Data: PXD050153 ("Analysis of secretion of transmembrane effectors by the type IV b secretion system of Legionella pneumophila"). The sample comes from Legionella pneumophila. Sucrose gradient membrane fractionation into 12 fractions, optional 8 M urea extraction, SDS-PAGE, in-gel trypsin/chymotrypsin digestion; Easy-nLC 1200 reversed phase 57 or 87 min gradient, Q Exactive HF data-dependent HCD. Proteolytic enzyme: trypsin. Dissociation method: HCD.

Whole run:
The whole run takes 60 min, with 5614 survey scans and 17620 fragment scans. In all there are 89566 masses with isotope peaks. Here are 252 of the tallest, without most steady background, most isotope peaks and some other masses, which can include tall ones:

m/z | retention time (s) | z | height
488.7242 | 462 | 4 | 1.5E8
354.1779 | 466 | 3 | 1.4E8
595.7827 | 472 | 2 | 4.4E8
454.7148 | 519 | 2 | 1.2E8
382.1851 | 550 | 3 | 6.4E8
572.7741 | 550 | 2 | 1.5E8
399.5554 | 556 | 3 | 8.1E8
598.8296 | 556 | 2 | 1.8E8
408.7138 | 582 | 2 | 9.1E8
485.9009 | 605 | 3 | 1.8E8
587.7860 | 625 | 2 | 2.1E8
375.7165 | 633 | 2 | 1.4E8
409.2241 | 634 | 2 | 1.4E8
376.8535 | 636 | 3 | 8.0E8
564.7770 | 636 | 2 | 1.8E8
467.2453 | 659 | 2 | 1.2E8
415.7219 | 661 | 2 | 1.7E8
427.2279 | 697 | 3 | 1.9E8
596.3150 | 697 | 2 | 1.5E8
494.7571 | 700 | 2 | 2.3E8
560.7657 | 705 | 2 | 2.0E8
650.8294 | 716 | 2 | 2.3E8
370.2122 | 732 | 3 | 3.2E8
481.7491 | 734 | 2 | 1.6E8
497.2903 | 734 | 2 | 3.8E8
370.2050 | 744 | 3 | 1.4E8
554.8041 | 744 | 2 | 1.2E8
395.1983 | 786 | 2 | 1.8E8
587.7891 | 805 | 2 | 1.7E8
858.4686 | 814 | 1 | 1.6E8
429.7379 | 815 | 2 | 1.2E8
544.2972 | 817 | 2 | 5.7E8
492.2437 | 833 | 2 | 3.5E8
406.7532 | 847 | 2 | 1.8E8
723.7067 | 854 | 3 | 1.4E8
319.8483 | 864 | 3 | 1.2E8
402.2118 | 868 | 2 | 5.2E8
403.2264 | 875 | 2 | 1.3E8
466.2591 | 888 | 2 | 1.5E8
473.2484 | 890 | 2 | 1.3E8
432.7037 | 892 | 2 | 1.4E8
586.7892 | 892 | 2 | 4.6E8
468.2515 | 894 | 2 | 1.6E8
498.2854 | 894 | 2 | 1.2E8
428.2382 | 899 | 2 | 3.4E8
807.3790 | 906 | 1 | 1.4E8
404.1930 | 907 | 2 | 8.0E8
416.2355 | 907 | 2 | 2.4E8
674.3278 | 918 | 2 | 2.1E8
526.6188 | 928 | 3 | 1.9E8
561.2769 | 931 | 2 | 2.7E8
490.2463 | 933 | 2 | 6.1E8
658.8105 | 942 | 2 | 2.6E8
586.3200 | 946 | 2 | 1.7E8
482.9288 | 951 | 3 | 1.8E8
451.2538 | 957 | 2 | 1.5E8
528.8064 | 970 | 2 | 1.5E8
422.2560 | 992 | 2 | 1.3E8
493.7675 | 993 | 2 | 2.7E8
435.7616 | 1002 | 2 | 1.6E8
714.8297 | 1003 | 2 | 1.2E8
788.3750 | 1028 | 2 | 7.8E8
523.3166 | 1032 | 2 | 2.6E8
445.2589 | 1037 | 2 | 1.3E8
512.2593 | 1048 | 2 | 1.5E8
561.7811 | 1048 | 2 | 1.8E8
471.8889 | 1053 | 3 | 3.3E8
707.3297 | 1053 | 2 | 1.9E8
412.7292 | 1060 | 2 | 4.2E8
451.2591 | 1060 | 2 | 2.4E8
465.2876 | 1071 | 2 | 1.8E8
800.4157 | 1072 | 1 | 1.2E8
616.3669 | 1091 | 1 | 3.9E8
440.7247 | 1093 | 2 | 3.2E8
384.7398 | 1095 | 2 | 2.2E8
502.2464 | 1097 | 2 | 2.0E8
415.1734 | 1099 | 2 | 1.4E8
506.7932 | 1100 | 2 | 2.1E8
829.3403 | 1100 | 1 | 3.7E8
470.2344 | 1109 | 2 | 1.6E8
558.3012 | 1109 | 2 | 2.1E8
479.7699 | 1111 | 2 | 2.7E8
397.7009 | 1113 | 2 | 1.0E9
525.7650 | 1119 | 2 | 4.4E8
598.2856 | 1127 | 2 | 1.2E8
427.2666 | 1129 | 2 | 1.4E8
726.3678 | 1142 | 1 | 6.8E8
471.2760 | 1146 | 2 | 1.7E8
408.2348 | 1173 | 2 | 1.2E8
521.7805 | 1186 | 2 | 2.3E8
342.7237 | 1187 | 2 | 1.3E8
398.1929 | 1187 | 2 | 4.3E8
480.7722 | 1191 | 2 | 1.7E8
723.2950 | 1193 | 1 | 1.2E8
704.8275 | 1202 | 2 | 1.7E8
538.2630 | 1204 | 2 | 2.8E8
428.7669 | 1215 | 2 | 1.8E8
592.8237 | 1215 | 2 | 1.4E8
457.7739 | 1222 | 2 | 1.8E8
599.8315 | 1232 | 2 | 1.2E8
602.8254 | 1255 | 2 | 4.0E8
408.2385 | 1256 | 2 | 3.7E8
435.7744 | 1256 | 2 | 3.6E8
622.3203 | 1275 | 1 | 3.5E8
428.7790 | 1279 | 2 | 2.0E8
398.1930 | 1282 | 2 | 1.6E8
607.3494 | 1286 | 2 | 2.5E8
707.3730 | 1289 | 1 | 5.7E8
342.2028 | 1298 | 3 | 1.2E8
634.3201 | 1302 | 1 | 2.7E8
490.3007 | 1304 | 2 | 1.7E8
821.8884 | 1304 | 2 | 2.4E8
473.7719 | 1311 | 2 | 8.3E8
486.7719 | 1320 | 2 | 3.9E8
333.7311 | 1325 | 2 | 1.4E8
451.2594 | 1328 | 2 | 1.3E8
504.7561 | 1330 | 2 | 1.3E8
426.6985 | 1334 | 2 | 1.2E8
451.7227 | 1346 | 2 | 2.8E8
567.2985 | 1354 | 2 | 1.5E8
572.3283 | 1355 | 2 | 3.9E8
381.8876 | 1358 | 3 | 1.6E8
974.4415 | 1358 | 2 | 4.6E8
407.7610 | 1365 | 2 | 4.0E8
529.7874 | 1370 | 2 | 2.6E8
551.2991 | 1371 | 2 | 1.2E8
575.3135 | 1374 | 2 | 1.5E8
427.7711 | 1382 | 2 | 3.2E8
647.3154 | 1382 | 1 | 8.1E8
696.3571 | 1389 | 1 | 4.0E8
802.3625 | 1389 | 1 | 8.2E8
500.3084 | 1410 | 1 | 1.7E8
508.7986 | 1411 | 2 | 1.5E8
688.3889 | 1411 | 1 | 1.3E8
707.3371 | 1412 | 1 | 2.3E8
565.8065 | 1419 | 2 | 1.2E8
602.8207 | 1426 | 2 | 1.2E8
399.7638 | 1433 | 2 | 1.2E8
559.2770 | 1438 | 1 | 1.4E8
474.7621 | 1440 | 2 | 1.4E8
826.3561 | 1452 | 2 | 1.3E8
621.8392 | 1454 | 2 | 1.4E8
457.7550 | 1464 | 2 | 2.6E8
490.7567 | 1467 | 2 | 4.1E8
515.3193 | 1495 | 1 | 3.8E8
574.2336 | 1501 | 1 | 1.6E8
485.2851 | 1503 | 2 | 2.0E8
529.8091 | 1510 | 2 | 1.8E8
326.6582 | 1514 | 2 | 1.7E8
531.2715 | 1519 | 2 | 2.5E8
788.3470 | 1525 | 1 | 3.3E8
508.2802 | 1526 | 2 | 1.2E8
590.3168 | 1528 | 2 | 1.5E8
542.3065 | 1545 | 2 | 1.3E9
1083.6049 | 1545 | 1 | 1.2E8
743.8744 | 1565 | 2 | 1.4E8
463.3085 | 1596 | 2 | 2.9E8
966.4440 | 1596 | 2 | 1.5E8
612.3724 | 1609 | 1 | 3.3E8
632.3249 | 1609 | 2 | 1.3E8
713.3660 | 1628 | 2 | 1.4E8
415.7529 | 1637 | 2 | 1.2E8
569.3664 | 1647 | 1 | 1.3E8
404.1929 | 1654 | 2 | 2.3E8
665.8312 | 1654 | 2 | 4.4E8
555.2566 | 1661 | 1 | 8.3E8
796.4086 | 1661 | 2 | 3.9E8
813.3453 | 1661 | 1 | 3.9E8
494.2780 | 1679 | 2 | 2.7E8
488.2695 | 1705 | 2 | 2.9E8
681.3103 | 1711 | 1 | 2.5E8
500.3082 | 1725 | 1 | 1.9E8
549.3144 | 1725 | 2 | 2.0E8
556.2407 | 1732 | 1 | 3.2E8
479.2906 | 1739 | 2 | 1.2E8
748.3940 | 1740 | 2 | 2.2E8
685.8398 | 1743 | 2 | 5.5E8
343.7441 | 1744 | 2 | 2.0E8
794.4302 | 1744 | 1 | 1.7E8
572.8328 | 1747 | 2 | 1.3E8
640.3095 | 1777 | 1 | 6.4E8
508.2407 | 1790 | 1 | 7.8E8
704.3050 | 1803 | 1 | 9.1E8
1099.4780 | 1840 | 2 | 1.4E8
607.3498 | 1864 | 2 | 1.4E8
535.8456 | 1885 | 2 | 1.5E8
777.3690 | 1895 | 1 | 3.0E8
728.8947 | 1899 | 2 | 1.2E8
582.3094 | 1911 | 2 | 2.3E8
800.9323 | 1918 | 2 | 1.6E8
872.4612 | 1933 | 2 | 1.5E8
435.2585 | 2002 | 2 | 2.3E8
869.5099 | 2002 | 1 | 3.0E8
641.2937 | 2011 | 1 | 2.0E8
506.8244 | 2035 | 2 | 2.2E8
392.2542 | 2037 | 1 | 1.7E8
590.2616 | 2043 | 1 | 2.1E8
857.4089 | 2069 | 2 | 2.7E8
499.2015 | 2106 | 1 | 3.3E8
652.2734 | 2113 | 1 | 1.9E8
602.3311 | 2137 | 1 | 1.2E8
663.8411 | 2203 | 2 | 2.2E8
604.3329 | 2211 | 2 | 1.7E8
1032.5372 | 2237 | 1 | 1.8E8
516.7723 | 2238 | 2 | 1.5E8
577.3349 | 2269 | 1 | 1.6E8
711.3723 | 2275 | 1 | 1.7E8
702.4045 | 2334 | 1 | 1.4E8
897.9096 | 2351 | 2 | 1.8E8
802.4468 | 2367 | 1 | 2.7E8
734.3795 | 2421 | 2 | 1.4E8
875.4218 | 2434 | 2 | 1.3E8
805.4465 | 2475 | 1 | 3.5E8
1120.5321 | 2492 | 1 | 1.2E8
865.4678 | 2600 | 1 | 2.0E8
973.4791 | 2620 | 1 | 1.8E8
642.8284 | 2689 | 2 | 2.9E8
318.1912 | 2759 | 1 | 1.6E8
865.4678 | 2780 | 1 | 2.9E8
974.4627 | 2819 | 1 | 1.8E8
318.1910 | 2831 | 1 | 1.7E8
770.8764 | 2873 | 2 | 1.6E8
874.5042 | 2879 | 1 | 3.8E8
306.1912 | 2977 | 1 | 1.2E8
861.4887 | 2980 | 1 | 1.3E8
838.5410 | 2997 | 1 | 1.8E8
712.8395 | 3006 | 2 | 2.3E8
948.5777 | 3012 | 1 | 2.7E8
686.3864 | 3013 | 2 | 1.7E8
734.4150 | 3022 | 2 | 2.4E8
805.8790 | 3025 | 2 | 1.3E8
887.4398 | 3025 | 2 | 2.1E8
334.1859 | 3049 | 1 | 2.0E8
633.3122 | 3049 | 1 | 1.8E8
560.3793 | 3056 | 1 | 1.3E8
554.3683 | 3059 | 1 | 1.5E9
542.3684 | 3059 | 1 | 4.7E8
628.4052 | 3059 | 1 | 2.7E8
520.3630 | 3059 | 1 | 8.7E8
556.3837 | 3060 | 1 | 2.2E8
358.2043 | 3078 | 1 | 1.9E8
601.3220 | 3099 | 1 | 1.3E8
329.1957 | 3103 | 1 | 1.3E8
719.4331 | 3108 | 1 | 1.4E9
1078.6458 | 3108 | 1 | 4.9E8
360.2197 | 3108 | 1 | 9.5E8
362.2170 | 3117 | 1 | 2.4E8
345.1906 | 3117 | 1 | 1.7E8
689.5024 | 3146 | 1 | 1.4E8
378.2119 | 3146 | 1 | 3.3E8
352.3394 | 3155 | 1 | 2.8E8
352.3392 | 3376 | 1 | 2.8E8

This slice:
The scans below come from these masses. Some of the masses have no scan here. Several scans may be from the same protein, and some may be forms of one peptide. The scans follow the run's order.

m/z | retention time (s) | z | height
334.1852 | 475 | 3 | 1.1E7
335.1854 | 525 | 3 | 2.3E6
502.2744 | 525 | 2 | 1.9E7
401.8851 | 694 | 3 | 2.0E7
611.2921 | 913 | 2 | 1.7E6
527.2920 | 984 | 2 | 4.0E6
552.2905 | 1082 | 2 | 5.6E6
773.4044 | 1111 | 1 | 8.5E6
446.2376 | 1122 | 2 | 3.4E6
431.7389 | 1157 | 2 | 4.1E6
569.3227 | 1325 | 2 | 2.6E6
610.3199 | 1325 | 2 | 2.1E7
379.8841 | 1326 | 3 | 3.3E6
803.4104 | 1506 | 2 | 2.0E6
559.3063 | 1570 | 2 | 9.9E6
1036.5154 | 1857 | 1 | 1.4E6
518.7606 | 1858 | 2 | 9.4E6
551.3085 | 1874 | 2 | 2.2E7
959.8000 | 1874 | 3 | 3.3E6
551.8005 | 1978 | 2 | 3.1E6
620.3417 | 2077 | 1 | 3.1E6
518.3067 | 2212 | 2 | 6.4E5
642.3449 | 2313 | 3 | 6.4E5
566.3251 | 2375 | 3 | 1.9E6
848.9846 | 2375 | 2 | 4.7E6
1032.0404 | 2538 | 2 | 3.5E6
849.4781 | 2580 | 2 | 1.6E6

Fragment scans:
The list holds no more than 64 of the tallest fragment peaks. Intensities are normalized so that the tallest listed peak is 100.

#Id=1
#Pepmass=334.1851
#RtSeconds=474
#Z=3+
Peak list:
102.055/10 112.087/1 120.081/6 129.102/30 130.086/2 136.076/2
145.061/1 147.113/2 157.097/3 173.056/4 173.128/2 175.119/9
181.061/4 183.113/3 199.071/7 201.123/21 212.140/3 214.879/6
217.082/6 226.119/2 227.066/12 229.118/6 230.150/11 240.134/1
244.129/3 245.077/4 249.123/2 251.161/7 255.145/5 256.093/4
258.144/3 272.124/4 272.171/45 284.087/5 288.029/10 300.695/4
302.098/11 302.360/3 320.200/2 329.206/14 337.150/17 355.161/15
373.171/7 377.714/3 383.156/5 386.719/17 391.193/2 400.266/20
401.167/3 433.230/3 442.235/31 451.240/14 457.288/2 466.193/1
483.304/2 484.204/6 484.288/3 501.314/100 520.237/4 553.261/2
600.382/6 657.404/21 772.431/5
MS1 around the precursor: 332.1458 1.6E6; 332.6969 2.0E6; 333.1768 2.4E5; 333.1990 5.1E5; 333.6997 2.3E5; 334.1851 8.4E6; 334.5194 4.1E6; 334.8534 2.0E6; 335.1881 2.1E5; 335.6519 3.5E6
Putative IDs: {"VEDGVTKPR": "high"}
Protein: Transcription termination/antitermination protein NusG (nusG, A0A2S6F5I9)
Marked peaks:
y1: 175.12
y2: 272.17
y3: 400.27
y4: 501.31
y4++: 251.16
y5: 600.38
y5++: 300.70
y6: 657.40
y6++: 329.21
y7: 772.43
y7++: 386.72
y8++: 451.24
b2: 229.12
b4: 401.17
y2-NH3: 255.15
y4-H2O: 483.30
y4-NH3: 484.29
y6-H2O++: 320.20
y7-H2O++: 377.71
y8-H2O++: 442.24
b4-H2O: 383.16
a2: 201.12
a4: 373.17
int GV-CO: 129.10
int DG-CO: 145.06
int GV: 157.10
int DG: 173.06
int TK-H2O: 212.14
int ED-CO: 217.08
int ED-H2O: 227.07
int TK: 230.15
int GVT-H2O: 240.13
int ED: 245.08
int GVT: 258.14
int DGV: 272.12
int EDG-H2O: 284.09
int EDG: 302.10
E immonium: 102.06
R-NH3 immonium: 112.09

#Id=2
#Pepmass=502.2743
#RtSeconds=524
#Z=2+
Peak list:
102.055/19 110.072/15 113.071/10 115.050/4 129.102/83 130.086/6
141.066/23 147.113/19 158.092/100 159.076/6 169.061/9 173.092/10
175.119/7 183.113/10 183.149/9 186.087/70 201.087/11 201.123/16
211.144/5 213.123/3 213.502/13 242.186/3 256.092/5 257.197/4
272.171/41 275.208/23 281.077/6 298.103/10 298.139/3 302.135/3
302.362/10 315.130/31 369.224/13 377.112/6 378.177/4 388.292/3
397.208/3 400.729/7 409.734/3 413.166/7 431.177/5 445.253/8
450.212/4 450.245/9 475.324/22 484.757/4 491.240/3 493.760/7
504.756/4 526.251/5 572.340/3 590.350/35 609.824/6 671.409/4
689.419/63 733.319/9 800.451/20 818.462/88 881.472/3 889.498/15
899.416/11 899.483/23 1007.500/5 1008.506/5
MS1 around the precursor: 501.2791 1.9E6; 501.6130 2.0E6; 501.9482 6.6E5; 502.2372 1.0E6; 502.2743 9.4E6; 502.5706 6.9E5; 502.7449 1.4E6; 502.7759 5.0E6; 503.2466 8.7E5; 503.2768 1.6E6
Putative IDs: {"NAEVDSIKK": "high"}
Protein: Thiol:disulfide interchange protein DsbD (dsbD_2, A0A378K5L8)
Marked peaks:
y1: 147.11
y2: 275.21
y3: 388.29
y4: 475.32
y5: 590.35
y6: 689.42
y7: 818.46
y7++: 409.73
y8: 889.50
y8++: 445.25
b2: 186.09
b3: 315.13
y1-H2O: 129.10
y1-NH3: 130.09
y2-H2O: 257.20
y5-H2O: 572.34
y6-H2O: 671.41
y7-H2O: 800.45
y7-H2O++: 400.73
b2-NH3: 169.06
b3-NH3: 298.10
a2: 158.09
parent-NH3++: 493.76
int AE-CO: 173.09
int SI-H2O: 183.11
int AE: 201.09
int SI: 201.12
int IK: 242.19
int VDS: 302.14
int EVDS: 431.18
E immonium: 102.06

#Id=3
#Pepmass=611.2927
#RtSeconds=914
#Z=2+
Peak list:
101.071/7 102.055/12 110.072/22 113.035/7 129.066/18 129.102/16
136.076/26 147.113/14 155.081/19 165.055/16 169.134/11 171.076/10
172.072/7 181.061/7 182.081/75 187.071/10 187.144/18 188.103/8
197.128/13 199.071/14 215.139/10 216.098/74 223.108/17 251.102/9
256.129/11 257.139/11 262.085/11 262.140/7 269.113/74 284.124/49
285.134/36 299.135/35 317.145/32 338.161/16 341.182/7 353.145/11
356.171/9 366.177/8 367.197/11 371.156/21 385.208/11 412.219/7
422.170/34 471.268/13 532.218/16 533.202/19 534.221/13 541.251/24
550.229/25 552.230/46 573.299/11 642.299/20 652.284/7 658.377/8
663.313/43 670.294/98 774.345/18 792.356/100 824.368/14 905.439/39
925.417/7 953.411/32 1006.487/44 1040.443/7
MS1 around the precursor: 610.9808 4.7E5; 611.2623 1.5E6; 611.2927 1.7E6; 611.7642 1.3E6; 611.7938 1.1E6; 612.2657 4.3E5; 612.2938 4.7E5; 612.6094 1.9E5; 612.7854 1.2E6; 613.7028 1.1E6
Putative IDs: {"TNTIEIQC(cam)DK": "high"}
Protein: Uncharacterized protein (JBJ86_04545, A0AAN5Q960)
Marked peaks:
y1: 147.11
y2: 262.14
y3: 422.17
y4: 550.23
y5: 663.31
y6: 792.36
y7: 905.44
y8: 1006.49
b2: 216.10
b3: 317.15
y1-H2O: 129.10
y4-H2O: 532.22
y4-NH3: 533.20
y6-H2O: 774.35
b2-NH3: 199.07
b3-H2O: 299.14
b4-H2O: 412.22
a2: 188.10
Q immonium: 101.07
E immonium: 102.06

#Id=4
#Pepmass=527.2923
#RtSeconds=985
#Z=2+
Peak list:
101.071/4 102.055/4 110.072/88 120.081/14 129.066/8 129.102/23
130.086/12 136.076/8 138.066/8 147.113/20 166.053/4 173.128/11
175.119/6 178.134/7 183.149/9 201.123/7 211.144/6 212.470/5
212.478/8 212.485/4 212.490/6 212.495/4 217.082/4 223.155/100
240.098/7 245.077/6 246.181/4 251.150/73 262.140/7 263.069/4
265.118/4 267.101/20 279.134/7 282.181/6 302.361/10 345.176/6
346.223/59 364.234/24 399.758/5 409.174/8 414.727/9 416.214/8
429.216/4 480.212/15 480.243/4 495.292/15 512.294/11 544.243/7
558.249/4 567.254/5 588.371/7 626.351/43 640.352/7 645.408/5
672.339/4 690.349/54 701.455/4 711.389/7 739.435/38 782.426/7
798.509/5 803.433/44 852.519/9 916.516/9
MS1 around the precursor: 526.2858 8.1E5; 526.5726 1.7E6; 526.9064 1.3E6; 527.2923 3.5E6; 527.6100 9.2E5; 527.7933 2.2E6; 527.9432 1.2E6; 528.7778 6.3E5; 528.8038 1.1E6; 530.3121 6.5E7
Putative IDs: {"HIIPIAM(ox)DK": "high"}
Protein: D-alanine--D-alanine ligase (ddl, Q5ZSA7)
Marked peaks:
y1: 147.11
y2: 262.14
y3: 409.17
y4: 480.21
y6: 690.35
y7: 803.43
y8: 916.52
b2: 251.15
b3: 364.23
b6: 645.41
y1-H2O: 129.10
y1-NH3: 130.09
y3-CH4SO: 345.18
y4-CH4SO: 416.21
y6-CH4SO: 626.35
y6-H2O: 672.34
y7-CH4SO: 739.44
y8-CH4SO: 852.52
b3-H2O: 346.22
a2: 223.16
parent-CH4SO++: 495.29
int IP-CO: 183.15
int IP: 211.14
int M(ox)D: 263.07
int PIA: 282.18
int PIAM(ox): 429.22
int PIAM(ox)D: 544.24
H immonium: 110.07

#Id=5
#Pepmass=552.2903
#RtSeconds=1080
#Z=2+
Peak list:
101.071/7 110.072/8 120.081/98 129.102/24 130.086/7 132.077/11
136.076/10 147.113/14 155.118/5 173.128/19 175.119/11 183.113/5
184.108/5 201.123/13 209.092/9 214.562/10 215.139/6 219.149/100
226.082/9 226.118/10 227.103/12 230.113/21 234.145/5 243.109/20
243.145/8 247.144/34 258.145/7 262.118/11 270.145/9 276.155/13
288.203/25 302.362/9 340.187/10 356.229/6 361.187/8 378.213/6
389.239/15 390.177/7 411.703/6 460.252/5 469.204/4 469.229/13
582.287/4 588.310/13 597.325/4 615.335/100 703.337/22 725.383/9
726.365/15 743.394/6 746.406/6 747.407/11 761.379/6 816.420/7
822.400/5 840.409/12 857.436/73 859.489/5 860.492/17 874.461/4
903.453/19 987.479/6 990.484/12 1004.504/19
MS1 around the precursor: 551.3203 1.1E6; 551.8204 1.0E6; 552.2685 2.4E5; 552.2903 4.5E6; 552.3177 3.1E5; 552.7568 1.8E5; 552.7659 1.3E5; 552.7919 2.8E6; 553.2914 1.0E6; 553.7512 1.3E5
Putative IDs: {"VFNQPEIQ(deam)K": "high"}
Protein: Thiol:disulfide interchange protein DsbD (dsbD_2, A0A378K5L8)
Marked peaks:
y1: 147.11
y2: 276.16
y3: 389.24
y5: 615.34
y6: 743.39
y7: 857.44
y8: 1004.50
b2: 247.14
b3: 361.19
y1-H2O: 129.10
y1-NH3: 130.09
y2-H2O: 258.15
y5-H2O: 597.33
y6-H2O: 725.38
y6-NH3: 726.37
y7-NH3: 840.41
y8-NH3: 987.48
a2: 219.15
int PE-H2O: 209.09
int QP: 226.12
int PE: 227.10
int NQ: 243.11
int FN: 262.12
int PEI: 340.19
int FNQ: 390.18
int NQPE: 469.20
int PEIQ(deam): 469.23
Q immonium: 101.07
F immonium: 120.08

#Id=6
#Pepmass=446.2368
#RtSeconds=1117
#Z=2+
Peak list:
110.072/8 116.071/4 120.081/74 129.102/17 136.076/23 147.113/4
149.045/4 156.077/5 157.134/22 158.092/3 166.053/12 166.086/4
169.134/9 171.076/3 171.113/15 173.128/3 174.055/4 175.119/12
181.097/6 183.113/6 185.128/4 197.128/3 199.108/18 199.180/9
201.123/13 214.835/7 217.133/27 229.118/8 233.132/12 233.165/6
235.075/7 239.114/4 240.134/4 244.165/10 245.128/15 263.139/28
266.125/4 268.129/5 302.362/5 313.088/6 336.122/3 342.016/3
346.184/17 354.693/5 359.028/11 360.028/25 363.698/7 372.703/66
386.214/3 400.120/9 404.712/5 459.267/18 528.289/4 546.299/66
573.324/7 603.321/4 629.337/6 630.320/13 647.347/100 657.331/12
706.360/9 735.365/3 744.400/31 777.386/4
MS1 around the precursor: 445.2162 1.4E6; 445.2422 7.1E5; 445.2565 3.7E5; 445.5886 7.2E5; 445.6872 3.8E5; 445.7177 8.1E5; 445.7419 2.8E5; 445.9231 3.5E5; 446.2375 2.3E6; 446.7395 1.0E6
Putative IDs: {"FPTSLGNR": "high"}
Protein: Thiol:disulfide interchange protein DsbD (dsbD_2, A0A378K5L8)
Marked peaks:
y1: 175.12
y3: 346.18
y4: 459.27
y6: 647.35
y7: 744.40
y7++: 372.70
b2: 245.13
y1-NH3: 158.09
y6-H2O: 629.34
y6-NH3: 630.32
y7-H2O++: 363.70
a2: 217.13
int LG: 171.11
int SL-CO: 173.13
int PT-H2O: 181.10
int SL-H2O: 183.11
int PT: 199.11
int SL: 201.12
F immonium: 120.08

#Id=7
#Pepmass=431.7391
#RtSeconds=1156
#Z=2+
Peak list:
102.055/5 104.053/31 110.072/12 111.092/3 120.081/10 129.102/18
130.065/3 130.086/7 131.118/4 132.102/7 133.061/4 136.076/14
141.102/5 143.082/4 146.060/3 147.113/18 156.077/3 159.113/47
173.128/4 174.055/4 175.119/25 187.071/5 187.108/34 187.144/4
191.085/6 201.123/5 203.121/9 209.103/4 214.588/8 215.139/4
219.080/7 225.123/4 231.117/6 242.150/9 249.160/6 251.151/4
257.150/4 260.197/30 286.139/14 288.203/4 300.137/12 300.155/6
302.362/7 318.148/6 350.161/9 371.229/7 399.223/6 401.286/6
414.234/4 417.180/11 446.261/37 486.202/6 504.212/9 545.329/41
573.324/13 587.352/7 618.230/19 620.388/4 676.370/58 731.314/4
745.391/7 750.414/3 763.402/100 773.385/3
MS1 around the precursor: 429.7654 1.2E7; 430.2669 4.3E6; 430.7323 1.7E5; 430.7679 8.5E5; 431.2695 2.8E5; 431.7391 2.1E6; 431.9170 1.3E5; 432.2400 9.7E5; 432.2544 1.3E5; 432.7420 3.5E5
Putative IDs: {"VSMVGEIK": "high"}
Protein: D-alanine--D-alanine ligase (ddl, Q5ZSA7)
Marked peaks:
y1: 147.11
y2: 260.20
y4: 446.26
y5: 545.33
y6: 676.37
y7: 763.40
b2: 187.11
b3: 318.15
y1-H2O: 129.10
y1-NH3: 130.09
y3-H2O: 371.23
y7-H2O: 745.39
b3-H2O: 300.14
a2: 159.11
int GE: 187.07
int SM-CO: 191.09
int MV-CO: 203.12
int SM: 219.08
int MV: 231.12
int VGE: 286.14
int GEI: 300.16
int VGEI: 399.22
int MVGE: 417.18
E immonium: 102.06
M immonium: 104.05

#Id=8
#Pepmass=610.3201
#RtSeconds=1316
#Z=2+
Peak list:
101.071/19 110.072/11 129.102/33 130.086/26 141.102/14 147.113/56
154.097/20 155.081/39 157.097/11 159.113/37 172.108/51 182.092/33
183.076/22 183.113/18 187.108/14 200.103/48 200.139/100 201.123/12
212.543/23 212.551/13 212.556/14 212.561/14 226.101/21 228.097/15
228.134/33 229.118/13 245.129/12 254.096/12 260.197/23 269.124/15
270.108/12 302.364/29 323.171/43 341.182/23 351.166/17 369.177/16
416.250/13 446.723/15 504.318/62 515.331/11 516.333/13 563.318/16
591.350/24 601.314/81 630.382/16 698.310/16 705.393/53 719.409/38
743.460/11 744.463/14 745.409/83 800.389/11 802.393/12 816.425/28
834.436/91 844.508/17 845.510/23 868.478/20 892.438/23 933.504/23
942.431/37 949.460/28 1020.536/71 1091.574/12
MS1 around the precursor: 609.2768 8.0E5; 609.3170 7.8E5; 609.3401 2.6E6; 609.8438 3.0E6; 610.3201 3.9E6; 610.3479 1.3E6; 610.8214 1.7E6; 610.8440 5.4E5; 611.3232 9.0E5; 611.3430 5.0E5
Putative IDs: {"QASVENSPFIK": "high"}
Protein: Thiol:disulfide interchange protein DsbD (dsbD_2, A0A378K5L8)
Marked peaks:
y1: 147.11
y2: 260.20
y4: 504.32
y5: 591.35
y6: 705.39
y7: 834.44
y8: 933.50
y9: 1020.54
y10: 1091.57
b2: 200.10
y1-H2O: 129.10
y1-NH3: 130.09
y7-H2O: 816.43
b2-H2O: 182.09
b2-NH3: 183.08
b3-H2O: 269.12
b3-NH3: 270.11
b4-NH3: 369.18
b7-H2O: 698.31
b9-H2O: 942.43
a1: 101.07
a2: 172.11
parent-H2O++: 601.31
int SV-CO: 159.11
int SV: 187.11
int VE-CO: 201.12
int VE: 229.12
int PF: 245.13

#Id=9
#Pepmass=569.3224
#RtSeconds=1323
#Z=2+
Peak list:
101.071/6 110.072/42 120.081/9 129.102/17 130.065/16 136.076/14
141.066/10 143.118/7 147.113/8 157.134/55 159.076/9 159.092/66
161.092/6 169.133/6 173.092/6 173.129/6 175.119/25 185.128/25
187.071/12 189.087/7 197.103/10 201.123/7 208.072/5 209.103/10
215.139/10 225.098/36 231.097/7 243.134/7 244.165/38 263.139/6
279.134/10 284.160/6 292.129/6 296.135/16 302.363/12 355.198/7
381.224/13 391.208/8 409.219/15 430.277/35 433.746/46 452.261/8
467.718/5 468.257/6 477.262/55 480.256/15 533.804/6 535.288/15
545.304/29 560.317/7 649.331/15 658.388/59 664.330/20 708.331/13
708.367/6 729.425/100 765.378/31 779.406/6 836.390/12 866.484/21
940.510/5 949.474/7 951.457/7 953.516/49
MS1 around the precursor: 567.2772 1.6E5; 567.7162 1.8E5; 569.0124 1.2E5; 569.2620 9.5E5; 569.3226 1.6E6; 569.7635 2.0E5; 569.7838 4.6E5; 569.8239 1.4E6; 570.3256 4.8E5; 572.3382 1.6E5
Putative IDs: {"AISHALDALAR": "high"}
Protein: ATP synthase subunit c (atpE, A0A2S6EW41)
Marked peaks:
y1: 175.12
y4: 430.28
y5: 545.30
y6: 658.39
y7: 729.43
y8: 866.48
y8++: 433.75
y9: 953.52
y9++: 477.26
y10++: 533.80
b2: 185.13
b4: 409.22
b5: 480.26
b7: 708.37
b8: 779.41
y9-H2O++: 468.26
b4-H2O: 391.21
a2: 157.13
a3: 244.17
a4: 381.22
a5: 452.26
parent-H2O++: 560.32
int IS-CO: 173.13
int SH-CO: 197.10
int IS: 201.12
int HA: 209.10
int SH: 225.10
int SHA: 296.14
H immonium: 110.07
Another precursor seems to contribute: ADWTEYQPK (2+), giving y1 147.11, b2 187.07, y4 535.29, y5 664.33, y6 765.38, y7 951.46

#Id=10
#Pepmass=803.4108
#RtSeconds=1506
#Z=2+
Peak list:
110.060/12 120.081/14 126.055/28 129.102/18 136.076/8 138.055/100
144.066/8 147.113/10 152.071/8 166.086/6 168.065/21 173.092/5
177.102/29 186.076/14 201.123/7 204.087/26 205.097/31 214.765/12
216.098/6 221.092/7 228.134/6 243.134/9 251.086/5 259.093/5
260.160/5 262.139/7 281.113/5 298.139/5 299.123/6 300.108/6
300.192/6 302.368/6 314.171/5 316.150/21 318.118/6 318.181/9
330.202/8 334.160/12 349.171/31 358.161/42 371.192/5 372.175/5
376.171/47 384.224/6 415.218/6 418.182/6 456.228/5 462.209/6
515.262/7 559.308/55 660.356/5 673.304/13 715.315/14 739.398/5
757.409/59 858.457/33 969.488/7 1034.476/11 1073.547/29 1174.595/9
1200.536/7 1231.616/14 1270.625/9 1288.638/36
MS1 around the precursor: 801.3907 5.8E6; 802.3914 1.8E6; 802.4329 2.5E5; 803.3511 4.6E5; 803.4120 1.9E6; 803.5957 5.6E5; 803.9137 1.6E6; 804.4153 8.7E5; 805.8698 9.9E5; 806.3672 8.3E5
Putative IDs: {"GFIGGTSQTPTPISDK": "high"}
Protein: Transcription termination/antitermination protein NusG (nusG, A0A2S6F5I9)
Marked peaks:
y1: 147.11
y2: 262.14
y3: 349.17
y5: 559.31
y6: 660.36
y7: 757.41
y8: 858.46
y10: 1073.55
y11: 1174.60
y12: 1231.62
y13: 1288.64
b2: 205.10
b3: 318.18
y1-H2O: 129.10
y7-H2O: 739.40
y9-NH3: 969.49
y13-H2O: 1270.63
b6-H2O: 515.26
a2: 177.10
int IS: 201.12
int SQ: 216.10
int IGG: 228.13
int ISD-H2O: 298.14
int ISD: 316.15
F immonium: 120.08

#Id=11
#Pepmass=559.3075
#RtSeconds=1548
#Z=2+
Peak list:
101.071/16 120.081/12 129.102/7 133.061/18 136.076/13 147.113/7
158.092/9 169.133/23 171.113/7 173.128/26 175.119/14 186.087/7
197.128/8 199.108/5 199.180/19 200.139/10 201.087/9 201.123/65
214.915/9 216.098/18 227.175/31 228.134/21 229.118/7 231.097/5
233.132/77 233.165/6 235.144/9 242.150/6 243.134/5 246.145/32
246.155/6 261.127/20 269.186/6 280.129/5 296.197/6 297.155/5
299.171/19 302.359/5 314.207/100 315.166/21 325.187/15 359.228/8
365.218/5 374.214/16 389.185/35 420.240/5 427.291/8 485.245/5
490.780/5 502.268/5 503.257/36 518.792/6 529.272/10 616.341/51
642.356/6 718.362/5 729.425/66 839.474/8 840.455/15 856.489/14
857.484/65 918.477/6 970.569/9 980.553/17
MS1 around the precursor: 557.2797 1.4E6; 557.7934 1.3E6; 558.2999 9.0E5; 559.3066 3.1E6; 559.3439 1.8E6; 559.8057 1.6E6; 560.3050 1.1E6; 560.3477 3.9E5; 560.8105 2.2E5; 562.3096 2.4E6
Putative IDs: {"M(ox)LQLLEQAR": "high"}
Protein: Thiol:disulfide interchange protein DsbD (dsbD_2, A0A378K5L8)
Marked peaks:
y1: 175.12
y2: 246.16
y3: 374.21
y4: 503.26
y5: 616.34
y6: 729.43
y6++: 365.22
y7: 857.48
y8: 970.57
b2: 261.13
b3: 389.19
b4: 502.27
y1-NH3: 158.09
y7-H2O: 839.47
y7-NH3: 840.46
y7-H2O++: 420.24
b2-CH4SO: 197.13
b3-CH4SO: 325.19
b4-NH3: 485.25
a2: 233.13
int LL-CO: 199.18
int LL: 227.18
int LQ: 242.15
int LE: 243.13
Q immonium: 101.07

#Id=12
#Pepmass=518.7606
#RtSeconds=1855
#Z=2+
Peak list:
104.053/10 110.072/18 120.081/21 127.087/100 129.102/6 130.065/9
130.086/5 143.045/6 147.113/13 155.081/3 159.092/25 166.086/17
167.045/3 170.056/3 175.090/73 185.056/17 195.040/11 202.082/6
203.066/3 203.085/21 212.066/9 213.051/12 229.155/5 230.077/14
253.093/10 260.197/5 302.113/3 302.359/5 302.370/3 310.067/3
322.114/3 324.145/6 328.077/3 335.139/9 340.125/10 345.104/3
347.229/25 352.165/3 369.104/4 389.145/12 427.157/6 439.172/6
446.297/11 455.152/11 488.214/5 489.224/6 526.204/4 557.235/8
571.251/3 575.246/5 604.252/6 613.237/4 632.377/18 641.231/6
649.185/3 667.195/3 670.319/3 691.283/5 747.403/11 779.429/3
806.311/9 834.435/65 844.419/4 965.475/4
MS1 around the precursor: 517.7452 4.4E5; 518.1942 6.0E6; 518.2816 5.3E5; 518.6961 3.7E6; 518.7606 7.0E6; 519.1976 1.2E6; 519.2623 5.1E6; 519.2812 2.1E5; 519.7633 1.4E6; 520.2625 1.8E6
Putative IDs: {"AMSDWVSIK": "high"}
Protein: Thiol:disulfide interchange protein DsbD (dsbD_2, A0A378K5L8)
Marked peaks:
y1: 147.11
y2: 260.20
y3: 347.23
y4: 446.30
y5: 632.38
y6: 747.40
y7: 834.44
y8: 965.48
b2: 203.09
y1-H2O: 129.10
y1-NH3: 130.09
a2: 175.09
int SDW: 389.15
int SDWV: 488.21
M immonium: 104.05
W immonium: 159.09

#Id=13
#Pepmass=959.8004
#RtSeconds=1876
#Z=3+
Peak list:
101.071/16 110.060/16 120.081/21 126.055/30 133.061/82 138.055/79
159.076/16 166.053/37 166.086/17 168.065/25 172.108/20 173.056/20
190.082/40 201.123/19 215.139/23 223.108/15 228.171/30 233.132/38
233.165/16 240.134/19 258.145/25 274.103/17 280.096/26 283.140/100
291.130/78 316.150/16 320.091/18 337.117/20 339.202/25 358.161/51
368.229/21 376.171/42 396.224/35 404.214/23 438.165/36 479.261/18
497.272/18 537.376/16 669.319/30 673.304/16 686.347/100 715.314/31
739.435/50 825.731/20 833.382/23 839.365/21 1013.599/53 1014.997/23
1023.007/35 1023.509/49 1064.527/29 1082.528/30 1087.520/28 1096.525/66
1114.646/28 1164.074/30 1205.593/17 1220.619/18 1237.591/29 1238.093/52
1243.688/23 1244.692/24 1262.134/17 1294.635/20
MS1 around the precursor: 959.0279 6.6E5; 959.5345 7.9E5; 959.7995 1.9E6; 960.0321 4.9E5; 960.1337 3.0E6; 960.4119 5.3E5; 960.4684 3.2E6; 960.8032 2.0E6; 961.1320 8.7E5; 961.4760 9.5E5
Putative IDs: none found

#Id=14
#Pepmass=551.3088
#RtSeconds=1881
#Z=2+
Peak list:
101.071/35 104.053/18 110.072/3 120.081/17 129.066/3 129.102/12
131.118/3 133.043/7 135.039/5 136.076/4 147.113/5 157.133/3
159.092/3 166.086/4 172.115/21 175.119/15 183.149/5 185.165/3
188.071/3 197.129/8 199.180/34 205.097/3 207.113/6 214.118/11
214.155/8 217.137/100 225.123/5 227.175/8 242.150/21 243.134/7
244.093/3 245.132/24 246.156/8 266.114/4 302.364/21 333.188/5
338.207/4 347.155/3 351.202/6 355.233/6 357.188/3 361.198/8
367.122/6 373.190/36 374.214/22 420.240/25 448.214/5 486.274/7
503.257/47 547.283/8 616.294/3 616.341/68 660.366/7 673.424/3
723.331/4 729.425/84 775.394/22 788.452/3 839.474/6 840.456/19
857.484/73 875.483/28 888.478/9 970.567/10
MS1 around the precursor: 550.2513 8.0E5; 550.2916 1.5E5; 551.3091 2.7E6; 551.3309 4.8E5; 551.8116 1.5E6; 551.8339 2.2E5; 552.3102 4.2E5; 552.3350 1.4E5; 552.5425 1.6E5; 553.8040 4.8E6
Against scan 11, this peptide measures about 16.00 Da lighter. Shared peaks include that scan's y1, y2, y3, y4, y5, y6, y7 and y8. Shifted by that mass: that scan's b2 to 245.13, b3 to 373.19, b4 to 486.27.
Putative IDs: {"MLQLLEQAR": "high"}
Protein: Thiol:disulfide interchange protein DsbD (dsbD_2, A0A378K5L8)
Marked peaks:
y1: 175.12
y2: 246.16
y3: 374.21
y4: 503.26
y5: 616.34
y6: 729.43
y7: 857.48
y8: 970.57
b2: 245.13
b3: 373.19
b4: 486.27
y3-NH3: 357.19
y7-H2O: 839.47
y7-NH3: 840.46
y7-H2O++: 420.24
a2: 217.14
int LL-CO: 199.18
int LQ-CO: 214.16
int LE-H2O: 225.12
int LL: 227.18
int LQ: 242.15
int LE: 243.13
int LQL: 355.23
Q immonium: 101.07
M immonium: 104.05
Another precursor seems to contribute: GGVIDLVDASR (2+), giving b3 214.12, y3 333.19, y4 448.21, y5 547.28, y6 660.37, y7 775.39, y8 888.48

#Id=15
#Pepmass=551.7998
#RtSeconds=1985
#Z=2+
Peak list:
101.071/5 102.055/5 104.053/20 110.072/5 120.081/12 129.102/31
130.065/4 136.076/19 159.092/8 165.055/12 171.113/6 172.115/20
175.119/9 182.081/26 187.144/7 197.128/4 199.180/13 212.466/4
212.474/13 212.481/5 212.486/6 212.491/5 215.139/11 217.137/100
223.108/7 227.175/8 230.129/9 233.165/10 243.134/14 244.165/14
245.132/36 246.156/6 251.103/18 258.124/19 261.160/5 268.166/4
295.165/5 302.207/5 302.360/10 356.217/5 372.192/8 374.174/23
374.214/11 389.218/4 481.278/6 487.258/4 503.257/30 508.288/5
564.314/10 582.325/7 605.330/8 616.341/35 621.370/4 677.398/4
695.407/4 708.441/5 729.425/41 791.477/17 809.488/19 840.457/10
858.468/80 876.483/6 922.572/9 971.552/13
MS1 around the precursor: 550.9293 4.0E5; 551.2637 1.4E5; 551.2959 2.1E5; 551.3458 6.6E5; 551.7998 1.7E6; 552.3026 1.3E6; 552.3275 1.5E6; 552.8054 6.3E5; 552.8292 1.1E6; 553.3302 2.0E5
Relative to scan 14, the neutral mass is about 0.98 Da heavier. Recurring here: scan 14's b2, y1, y2, y3, y4, y5 and y6. Moved by the same mass: that scan's b3 to 374.17, b4 to 487.26, y7 to 858.47, y8 to 971.55.
Putative IDs: {"MLQ(deam)LLEQAR": "high"}
Protein: Thiol:disulfide interchange protein DsbD (dsbD_2, A0A378K5L8)
Marked peaks:
y1: 175.12
y2: 246.16
y3: 374.21
y4: 503.26
y5: 616.34
y6: 729.43
y7: 858.47
y8: 971.55
b2: 245.13
b3: 374.17
b4: 487.26
y7-H2O: 840.46
a2: 217.14
int LL-CO: 199.18
int LQ(deam)-CO: 215.14
int LL: 227.18
int LQ(deam): 243.13
int LQ(deam)L: 356.22
Q immonium: 101.07
E immonium: 102.06
M immonium: 104.05

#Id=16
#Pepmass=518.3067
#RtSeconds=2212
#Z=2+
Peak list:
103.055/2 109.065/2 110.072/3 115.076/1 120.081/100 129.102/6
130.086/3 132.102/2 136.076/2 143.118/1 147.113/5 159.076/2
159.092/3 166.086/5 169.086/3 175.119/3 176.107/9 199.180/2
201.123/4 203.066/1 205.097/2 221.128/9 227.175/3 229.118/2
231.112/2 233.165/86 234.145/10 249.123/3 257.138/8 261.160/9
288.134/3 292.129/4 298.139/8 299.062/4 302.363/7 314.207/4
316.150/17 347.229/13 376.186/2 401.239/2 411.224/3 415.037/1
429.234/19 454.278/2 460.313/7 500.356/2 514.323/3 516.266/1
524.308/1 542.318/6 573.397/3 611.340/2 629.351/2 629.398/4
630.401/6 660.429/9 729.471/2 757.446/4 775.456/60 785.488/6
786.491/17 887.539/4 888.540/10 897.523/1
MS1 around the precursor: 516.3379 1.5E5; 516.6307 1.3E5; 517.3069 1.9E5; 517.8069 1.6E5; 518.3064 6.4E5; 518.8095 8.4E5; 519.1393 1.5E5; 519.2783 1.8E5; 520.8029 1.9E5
Putative IDs: {"FIDSLLLSK": "high"}
Protein: Dot/Icm T4SS effector MavB (mavB, A0A2S6F6F7)
Marked peaks:
y1: 147.11
y2: 234.15
y3: 347.23
y4: 460.31
y5: 573.40
y6: 660.43
y7: 775.46
y8: 888.54
b2: 261.16
b3: 376.19
y1-H2O: 129.10
y1-NH3: 130.09
y7-H2O: 757.45
a2: 233.17
int LL-CO: 199.18
int SL: 201.12
int DS: 203.07
int LL: 227.18
int ID: 229.12
int IDS-H2O: 298.14
int SLL: 314.21
int IDS: 316.15
int IDSL: 429.23
F immonium: 120.08

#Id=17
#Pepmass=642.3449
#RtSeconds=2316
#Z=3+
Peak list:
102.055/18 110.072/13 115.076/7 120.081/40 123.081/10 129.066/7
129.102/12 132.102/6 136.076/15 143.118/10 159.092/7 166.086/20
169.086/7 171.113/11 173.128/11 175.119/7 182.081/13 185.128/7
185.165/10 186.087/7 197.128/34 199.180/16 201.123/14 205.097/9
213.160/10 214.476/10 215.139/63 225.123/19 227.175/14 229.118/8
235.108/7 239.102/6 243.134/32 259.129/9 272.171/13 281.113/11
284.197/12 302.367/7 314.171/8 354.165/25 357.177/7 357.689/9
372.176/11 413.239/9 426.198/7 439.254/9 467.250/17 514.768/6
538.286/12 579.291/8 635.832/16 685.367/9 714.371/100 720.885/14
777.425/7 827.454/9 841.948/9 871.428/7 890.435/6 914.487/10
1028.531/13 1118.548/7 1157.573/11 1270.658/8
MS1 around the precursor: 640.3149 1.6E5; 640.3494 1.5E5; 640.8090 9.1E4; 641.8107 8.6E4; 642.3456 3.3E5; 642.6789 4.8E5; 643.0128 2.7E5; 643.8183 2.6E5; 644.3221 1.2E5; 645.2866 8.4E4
Putative IDs: {"EIELAVLENSIPC(cam)GKPR": "high"}
Protein: D-alanine--D-alanine ligase (ddl, Q5ZSA7)
Marked peaks:
y1: 175.12
y2: 272.17
y6: 714.37
y6++: 357.69
y7: 827.45
y8: 914.49
y9: 1028.53
y9++: 514.77
y10: 1157.57
y10++: 579.29
y11: 1270.66
y11++: 635.83
y12++: 685.37
y13++: 720.89
y14++: 777.43
y15++: 841.95
b2: 243.13
b3: 372.18
b2-H2O: 225.12
b3-H2O: 354.17
b4-H2O: 467.25
b5-H2O: 538.29
a1: 102.06
a2: 215.14
int AV-CO: 143.12
int AV: 171.11
int SI-CO: 173.13
int LA: 185.13
int VL-CO: 185.17
int SI: 201.12
int VL: 213.16
int LAV: 284.20
int ELA: 314.17
int LEN: 357.18
int ELAV: 413.24

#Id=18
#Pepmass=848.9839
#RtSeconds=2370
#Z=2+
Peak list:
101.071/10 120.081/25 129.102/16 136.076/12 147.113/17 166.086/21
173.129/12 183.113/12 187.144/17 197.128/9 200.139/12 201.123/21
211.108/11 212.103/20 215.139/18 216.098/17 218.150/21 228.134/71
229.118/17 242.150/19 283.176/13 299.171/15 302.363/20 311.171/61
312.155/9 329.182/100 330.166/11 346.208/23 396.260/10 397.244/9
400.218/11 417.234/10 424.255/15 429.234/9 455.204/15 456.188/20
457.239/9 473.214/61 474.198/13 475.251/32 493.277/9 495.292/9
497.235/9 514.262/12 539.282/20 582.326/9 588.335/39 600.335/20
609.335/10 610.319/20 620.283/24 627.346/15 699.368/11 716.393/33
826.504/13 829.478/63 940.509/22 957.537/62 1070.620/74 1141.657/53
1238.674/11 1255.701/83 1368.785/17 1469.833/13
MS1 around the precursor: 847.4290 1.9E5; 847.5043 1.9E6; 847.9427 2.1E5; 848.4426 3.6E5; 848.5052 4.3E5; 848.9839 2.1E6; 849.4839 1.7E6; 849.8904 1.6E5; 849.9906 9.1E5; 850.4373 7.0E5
Putative IDs: {"INTLNALQLQLEQAK": "high"}
Protein: Thiol:disulfide interchange protein DsbD (dsbD_2, A0A378K5L8)
Marked peaks:
y1: 147.11
y2: 218.15
y3: 346.21
y4: 475.25
y5: 588.34
y6: 716.39
y7: 829.48
y8: 957.54
y9: 1070.62
y10: 1141.66
y11: 1255.70
y12: 1368.79
y13: 1469.83
b2: 228.13
b3: 329.18
b6: 627.35
y1-H2O: 129.10
y2-NH3: 201.12
y4-H2O: 457.24
y6-NH3: 699.37
y8-NH3: 940.51
y11-NH3: 1238.67
b2-NH3: 211.11
b3-H2O: 311.17
b3-NH3: 312.16
b4-H2O: 424.26
b5-NH3: 539.28
b6-H2O: 609.34
b6-NH3: 610.32
a2: 200.14
int TL-CO: 187.14
int TL-H2O: 197.13
int TL: 215.14
int NT: 216.10
int LQ: 242.15
int LNA: 299.17
int TLNA: 400.22
Q immonium: 101.07

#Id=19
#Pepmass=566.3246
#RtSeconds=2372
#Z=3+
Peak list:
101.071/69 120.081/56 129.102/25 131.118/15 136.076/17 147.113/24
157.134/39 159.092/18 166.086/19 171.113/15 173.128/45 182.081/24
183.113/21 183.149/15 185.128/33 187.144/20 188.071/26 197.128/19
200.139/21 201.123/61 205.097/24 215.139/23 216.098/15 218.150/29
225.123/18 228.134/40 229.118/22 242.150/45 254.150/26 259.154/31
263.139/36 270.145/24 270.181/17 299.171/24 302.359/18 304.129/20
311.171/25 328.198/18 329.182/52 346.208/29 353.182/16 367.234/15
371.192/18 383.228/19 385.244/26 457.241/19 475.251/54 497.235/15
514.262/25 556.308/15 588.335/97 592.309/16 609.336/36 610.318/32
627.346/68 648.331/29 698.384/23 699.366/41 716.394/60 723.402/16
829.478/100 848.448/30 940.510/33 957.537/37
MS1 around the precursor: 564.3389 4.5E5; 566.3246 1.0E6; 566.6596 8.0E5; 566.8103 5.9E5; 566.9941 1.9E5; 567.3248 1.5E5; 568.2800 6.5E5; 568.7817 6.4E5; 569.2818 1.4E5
Same neutral mass as scan 18, in a different charge state and at about the same time. The peaks in common include that scan's y1, y2, y3, y4, y5, y6, y7 and y8.
Putative IDs: {"INTLNALQLQLEQAK": "high"}
Protein: Thiol:disulfide interchange protein DsbD (dsbD_2, A0A378K5L8)
Marked peaks:
y1: 147.11
y2: 218.15
y3: 346.21
y4: 475.25
y5: 588.34
y6: 716.39
y7: 829.48
y8: 957.54
b2: 228.13
b3: 329.18
b5: 556.31
b6: 627.35
y1-H2O: 129.10
y2-NH3: 201.12
y3-H2O: 328.20
y4-H2O: 457.24
y6-H2O: 698.38
y6-NH3: 699.37
y8-NH3: 940.51
b3-H2O: 311.17
b6-H2O: 609.34
b6-NH3: 610.32
b7-NH3: 723.40
a2: 200.14
int AL-CO: 157.13
int AL: 185.13
int TL-CO: 187.14
int TL-H2O: 197.13
int TL: 215.14
int NT: 216.10
int LQ: 242.15
int LNA: 299.17
int QLE-H2O: 353.18
int QLE: 371.19
Q immonium: 101.07

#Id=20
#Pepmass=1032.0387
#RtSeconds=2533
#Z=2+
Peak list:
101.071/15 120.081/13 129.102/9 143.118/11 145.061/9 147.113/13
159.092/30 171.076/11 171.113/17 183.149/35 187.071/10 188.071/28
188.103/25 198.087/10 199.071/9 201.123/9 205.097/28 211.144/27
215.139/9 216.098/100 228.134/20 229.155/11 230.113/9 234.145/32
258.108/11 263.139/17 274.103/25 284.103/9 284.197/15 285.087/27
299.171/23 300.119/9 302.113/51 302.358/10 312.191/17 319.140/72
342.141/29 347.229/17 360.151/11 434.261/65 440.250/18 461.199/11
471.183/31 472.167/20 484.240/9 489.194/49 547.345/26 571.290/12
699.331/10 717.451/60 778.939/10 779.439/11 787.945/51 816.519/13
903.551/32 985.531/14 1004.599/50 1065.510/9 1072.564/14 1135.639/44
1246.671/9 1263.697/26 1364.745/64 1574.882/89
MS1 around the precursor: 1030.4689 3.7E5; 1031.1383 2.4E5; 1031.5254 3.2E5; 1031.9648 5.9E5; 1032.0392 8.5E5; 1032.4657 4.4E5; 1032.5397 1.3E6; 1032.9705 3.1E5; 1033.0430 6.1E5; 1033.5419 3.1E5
Putative IDs: {"NTSGEPITQMTSVGLISLSK": "high"}
Protein: Thiol:disulfide interchange protein DsbD (dsbD_2, A0A378K5L8)
Marked peaks:
y1: 147.11
y2: 234.15
y3: 347.23
y4: 434.26
y5: 547.35
y7: 717.45
y8: 816.52
y9: 903.55
y10: 1004.60
y11: 1135.64
y12: 1263.70
y13: 1364.75
y15: 1574.88
y15++: 787.95
b2: 216.10
b4: 360.15
b5: 489.19
b7: 699.33
y1-H2O: 129.10
y12-NH3: 1246.67
y15-H2O++: 778.94
b2-H2O: 198.09
b2-NH3: 199.07
b4-H2O: 342.14
b5-H2O: 471.18
b5-NH3: 472.17
a2: 188.10
a5: 461.20
int GL-CO: 143.12
int SG: 145.06
int GL: 171.11
int PI-CO: 183.15
int GE: 187.07
int IS: 201.12
int PI: 211.14
int IT: 215.14
int TQ: 230.11
int SGE: 274.10
int GLI: 284.20
int PIT: 312.19
int PITQ: 440.25
int PITQM: 571.29
Q immonium: 101.07
y15-H2O++ M+1: 779.44

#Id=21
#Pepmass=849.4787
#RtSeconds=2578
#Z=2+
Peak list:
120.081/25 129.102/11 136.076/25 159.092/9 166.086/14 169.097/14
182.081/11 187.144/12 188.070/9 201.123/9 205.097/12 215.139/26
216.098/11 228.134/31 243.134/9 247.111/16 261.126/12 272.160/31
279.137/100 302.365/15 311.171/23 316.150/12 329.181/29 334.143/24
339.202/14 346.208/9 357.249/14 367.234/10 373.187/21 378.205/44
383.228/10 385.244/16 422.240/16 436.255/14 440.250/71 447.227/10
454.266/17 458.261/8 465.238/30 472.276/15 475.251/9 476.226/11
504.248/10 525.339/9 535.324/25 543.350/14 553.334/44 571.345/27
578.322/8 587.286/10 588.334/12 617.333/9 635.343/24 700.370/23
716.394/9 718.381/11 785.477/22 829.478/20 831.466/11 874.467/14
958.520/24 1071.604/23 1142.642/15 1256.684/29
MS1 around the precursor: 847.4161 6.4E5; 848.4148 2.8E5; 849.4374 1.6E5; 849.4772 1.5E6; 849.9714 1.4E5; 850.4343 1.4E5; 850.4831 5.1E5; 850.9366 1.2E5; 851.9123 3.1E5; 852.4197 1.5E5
Against scan 18, this peptide measures about 0.99 Da heavier. The peaks in common include scan 18's b2, b3, y3, y4, y5, y6 and y7. Moved by the same mass: scan 18's y8 to 958.52, y9 to 1071.60, y10 to 1142.64, y11 to 1256.68.
Putative IDs: {"INTLNALQ(deam)LQLEQAK": "high"}
Protein: Thiol:disulfide interchange protein DsbD (dsbD_2, A0A378K5L8)
Marked peaks:
y3: 346.21
y4: 475.25
y5: 588.33
y6: 716.39
y7: 829.48
y8: 958.52
y9: 1071.60
y10: 1142.64
y11: 1256.68
b2: 228.13
b3: 329.18
y1-H2O: 129.10
y2-NH3: 201.12
b3-H2O: 311.17

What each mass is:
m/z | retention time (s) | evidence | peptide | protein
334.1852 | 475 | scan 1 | VEDGVTKPR | nusG
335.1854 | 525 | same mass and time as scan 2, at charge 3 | NAEVDSIKK | Thiol:disulfide interchange protein DsbD (A0A378K5L8)
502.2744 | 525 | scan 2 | NAEVDSIKK | Thiol:disulfide interchange protein DsbD (A0A378K5L8)
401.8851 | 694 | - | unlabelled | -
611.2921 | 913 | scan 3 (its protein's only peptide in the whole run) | TNTIEIQC(cam)DK | Uncharacterized protein (A0AAN5Q960) (rests on one peptide)
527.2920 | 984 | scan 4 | HIIPIAM(ox)DK | ddl
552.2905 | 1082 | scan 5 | VFNQPEIQ(deam)K | Thiol:disulfide interchange protein DsbD (A0A378K5L8)
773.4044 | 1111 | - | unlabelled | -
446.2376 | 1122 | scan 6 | FPTSLGNR | Thiol:disulfide interchange protein DsbD (A0A378K5L8)
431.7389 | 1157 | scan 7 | VSMVGEIK | ddl
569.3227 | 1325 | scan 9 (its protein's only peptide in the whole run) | AISHALDALAR | atpE (rests on one peptide)
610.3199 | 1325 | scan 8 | QASVENSPFIK | Thiol:disulfide interchange protein DsbD (A0A378K5L8)
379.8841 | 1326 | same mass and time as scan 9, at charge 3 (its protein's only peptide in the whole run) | AISHALDALAR | atpE (rests on one peptide)
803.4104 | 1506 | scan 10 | GFIGGTSQTPTPISDK | nusG
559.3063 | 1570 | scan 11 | M(ox)LQLLEQAR | Thiol:disulfide interchange protein DsbD (A0A378K5L8)
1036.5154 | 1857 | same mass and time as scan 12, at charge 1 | AMSDWVSIK | Thiol:disulfide interchange protein DsbD (A0A378K5L8)
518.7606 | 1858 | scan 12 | AMSDWVSIK | Thiol:disulfide interchange protein DsbD (A0A378K5L8)
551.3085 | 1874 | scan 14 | MLQLLEQAR | Thiol:disulfide interchange protein DsbD (A0A378K5L8)
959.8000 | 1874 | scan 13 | unlabelled | -
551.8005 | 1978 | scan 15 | MLQ(deam)LLEQAR | Thiol:disulfide interchange protein DsbD (A0A378K5L8)
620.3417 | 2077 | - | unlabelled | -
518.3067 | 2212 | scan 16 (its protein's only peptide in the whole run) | FIDSLLLSK | mavB (rests on one peptide)
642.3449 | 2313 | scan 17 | EIELAVLENSIPC(cam)GKPR | ddl
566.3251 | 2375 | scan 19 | INTLNALQLQLEQAK | Thiol:disulfide interchange protein DsbD (A0A378K5L8)
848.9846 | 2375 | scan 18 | INTLNALQLQLEQAK | Thiol:disulfide interchange protein DsbD (A0A378K5L8)
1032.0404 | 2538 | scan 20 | NTSGEPITQMTSVGLISLSK | Thiol:disulfide interchange protein DsbD (A0A378K5L8)
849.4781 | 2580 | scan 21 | INTLNALQ(deam)LQLEQAK | Thiol:disulfide interchange protein DsbD (A0A378K5L8)

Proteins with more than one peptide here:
- Scans 1 and 10: 2 peptides of Transcription termination/antitermination protein NusG (nusG, A0A2S6F5I9). These scans cover residues 94-109 and 118-126 of its 184 residues.
- Scans 2, 5, 6, 8, 11, 12, 14, 15, 18, 19, 20 and 21: 8 peptides of Thiol:disulfide interchange protein DsbD (dsbD_2, A0A378K5L8). These scans cover residues 147-154, 322-347, 372-389, 396-404 and 418-446 of its 449 residues.
- Scans 4, 7 and 17: 3 peptides of D-alanine--D-alanine ligase (ddl, Q5ZSA7). These scans cover residues 38-46 and 220-244 of its 364 residues.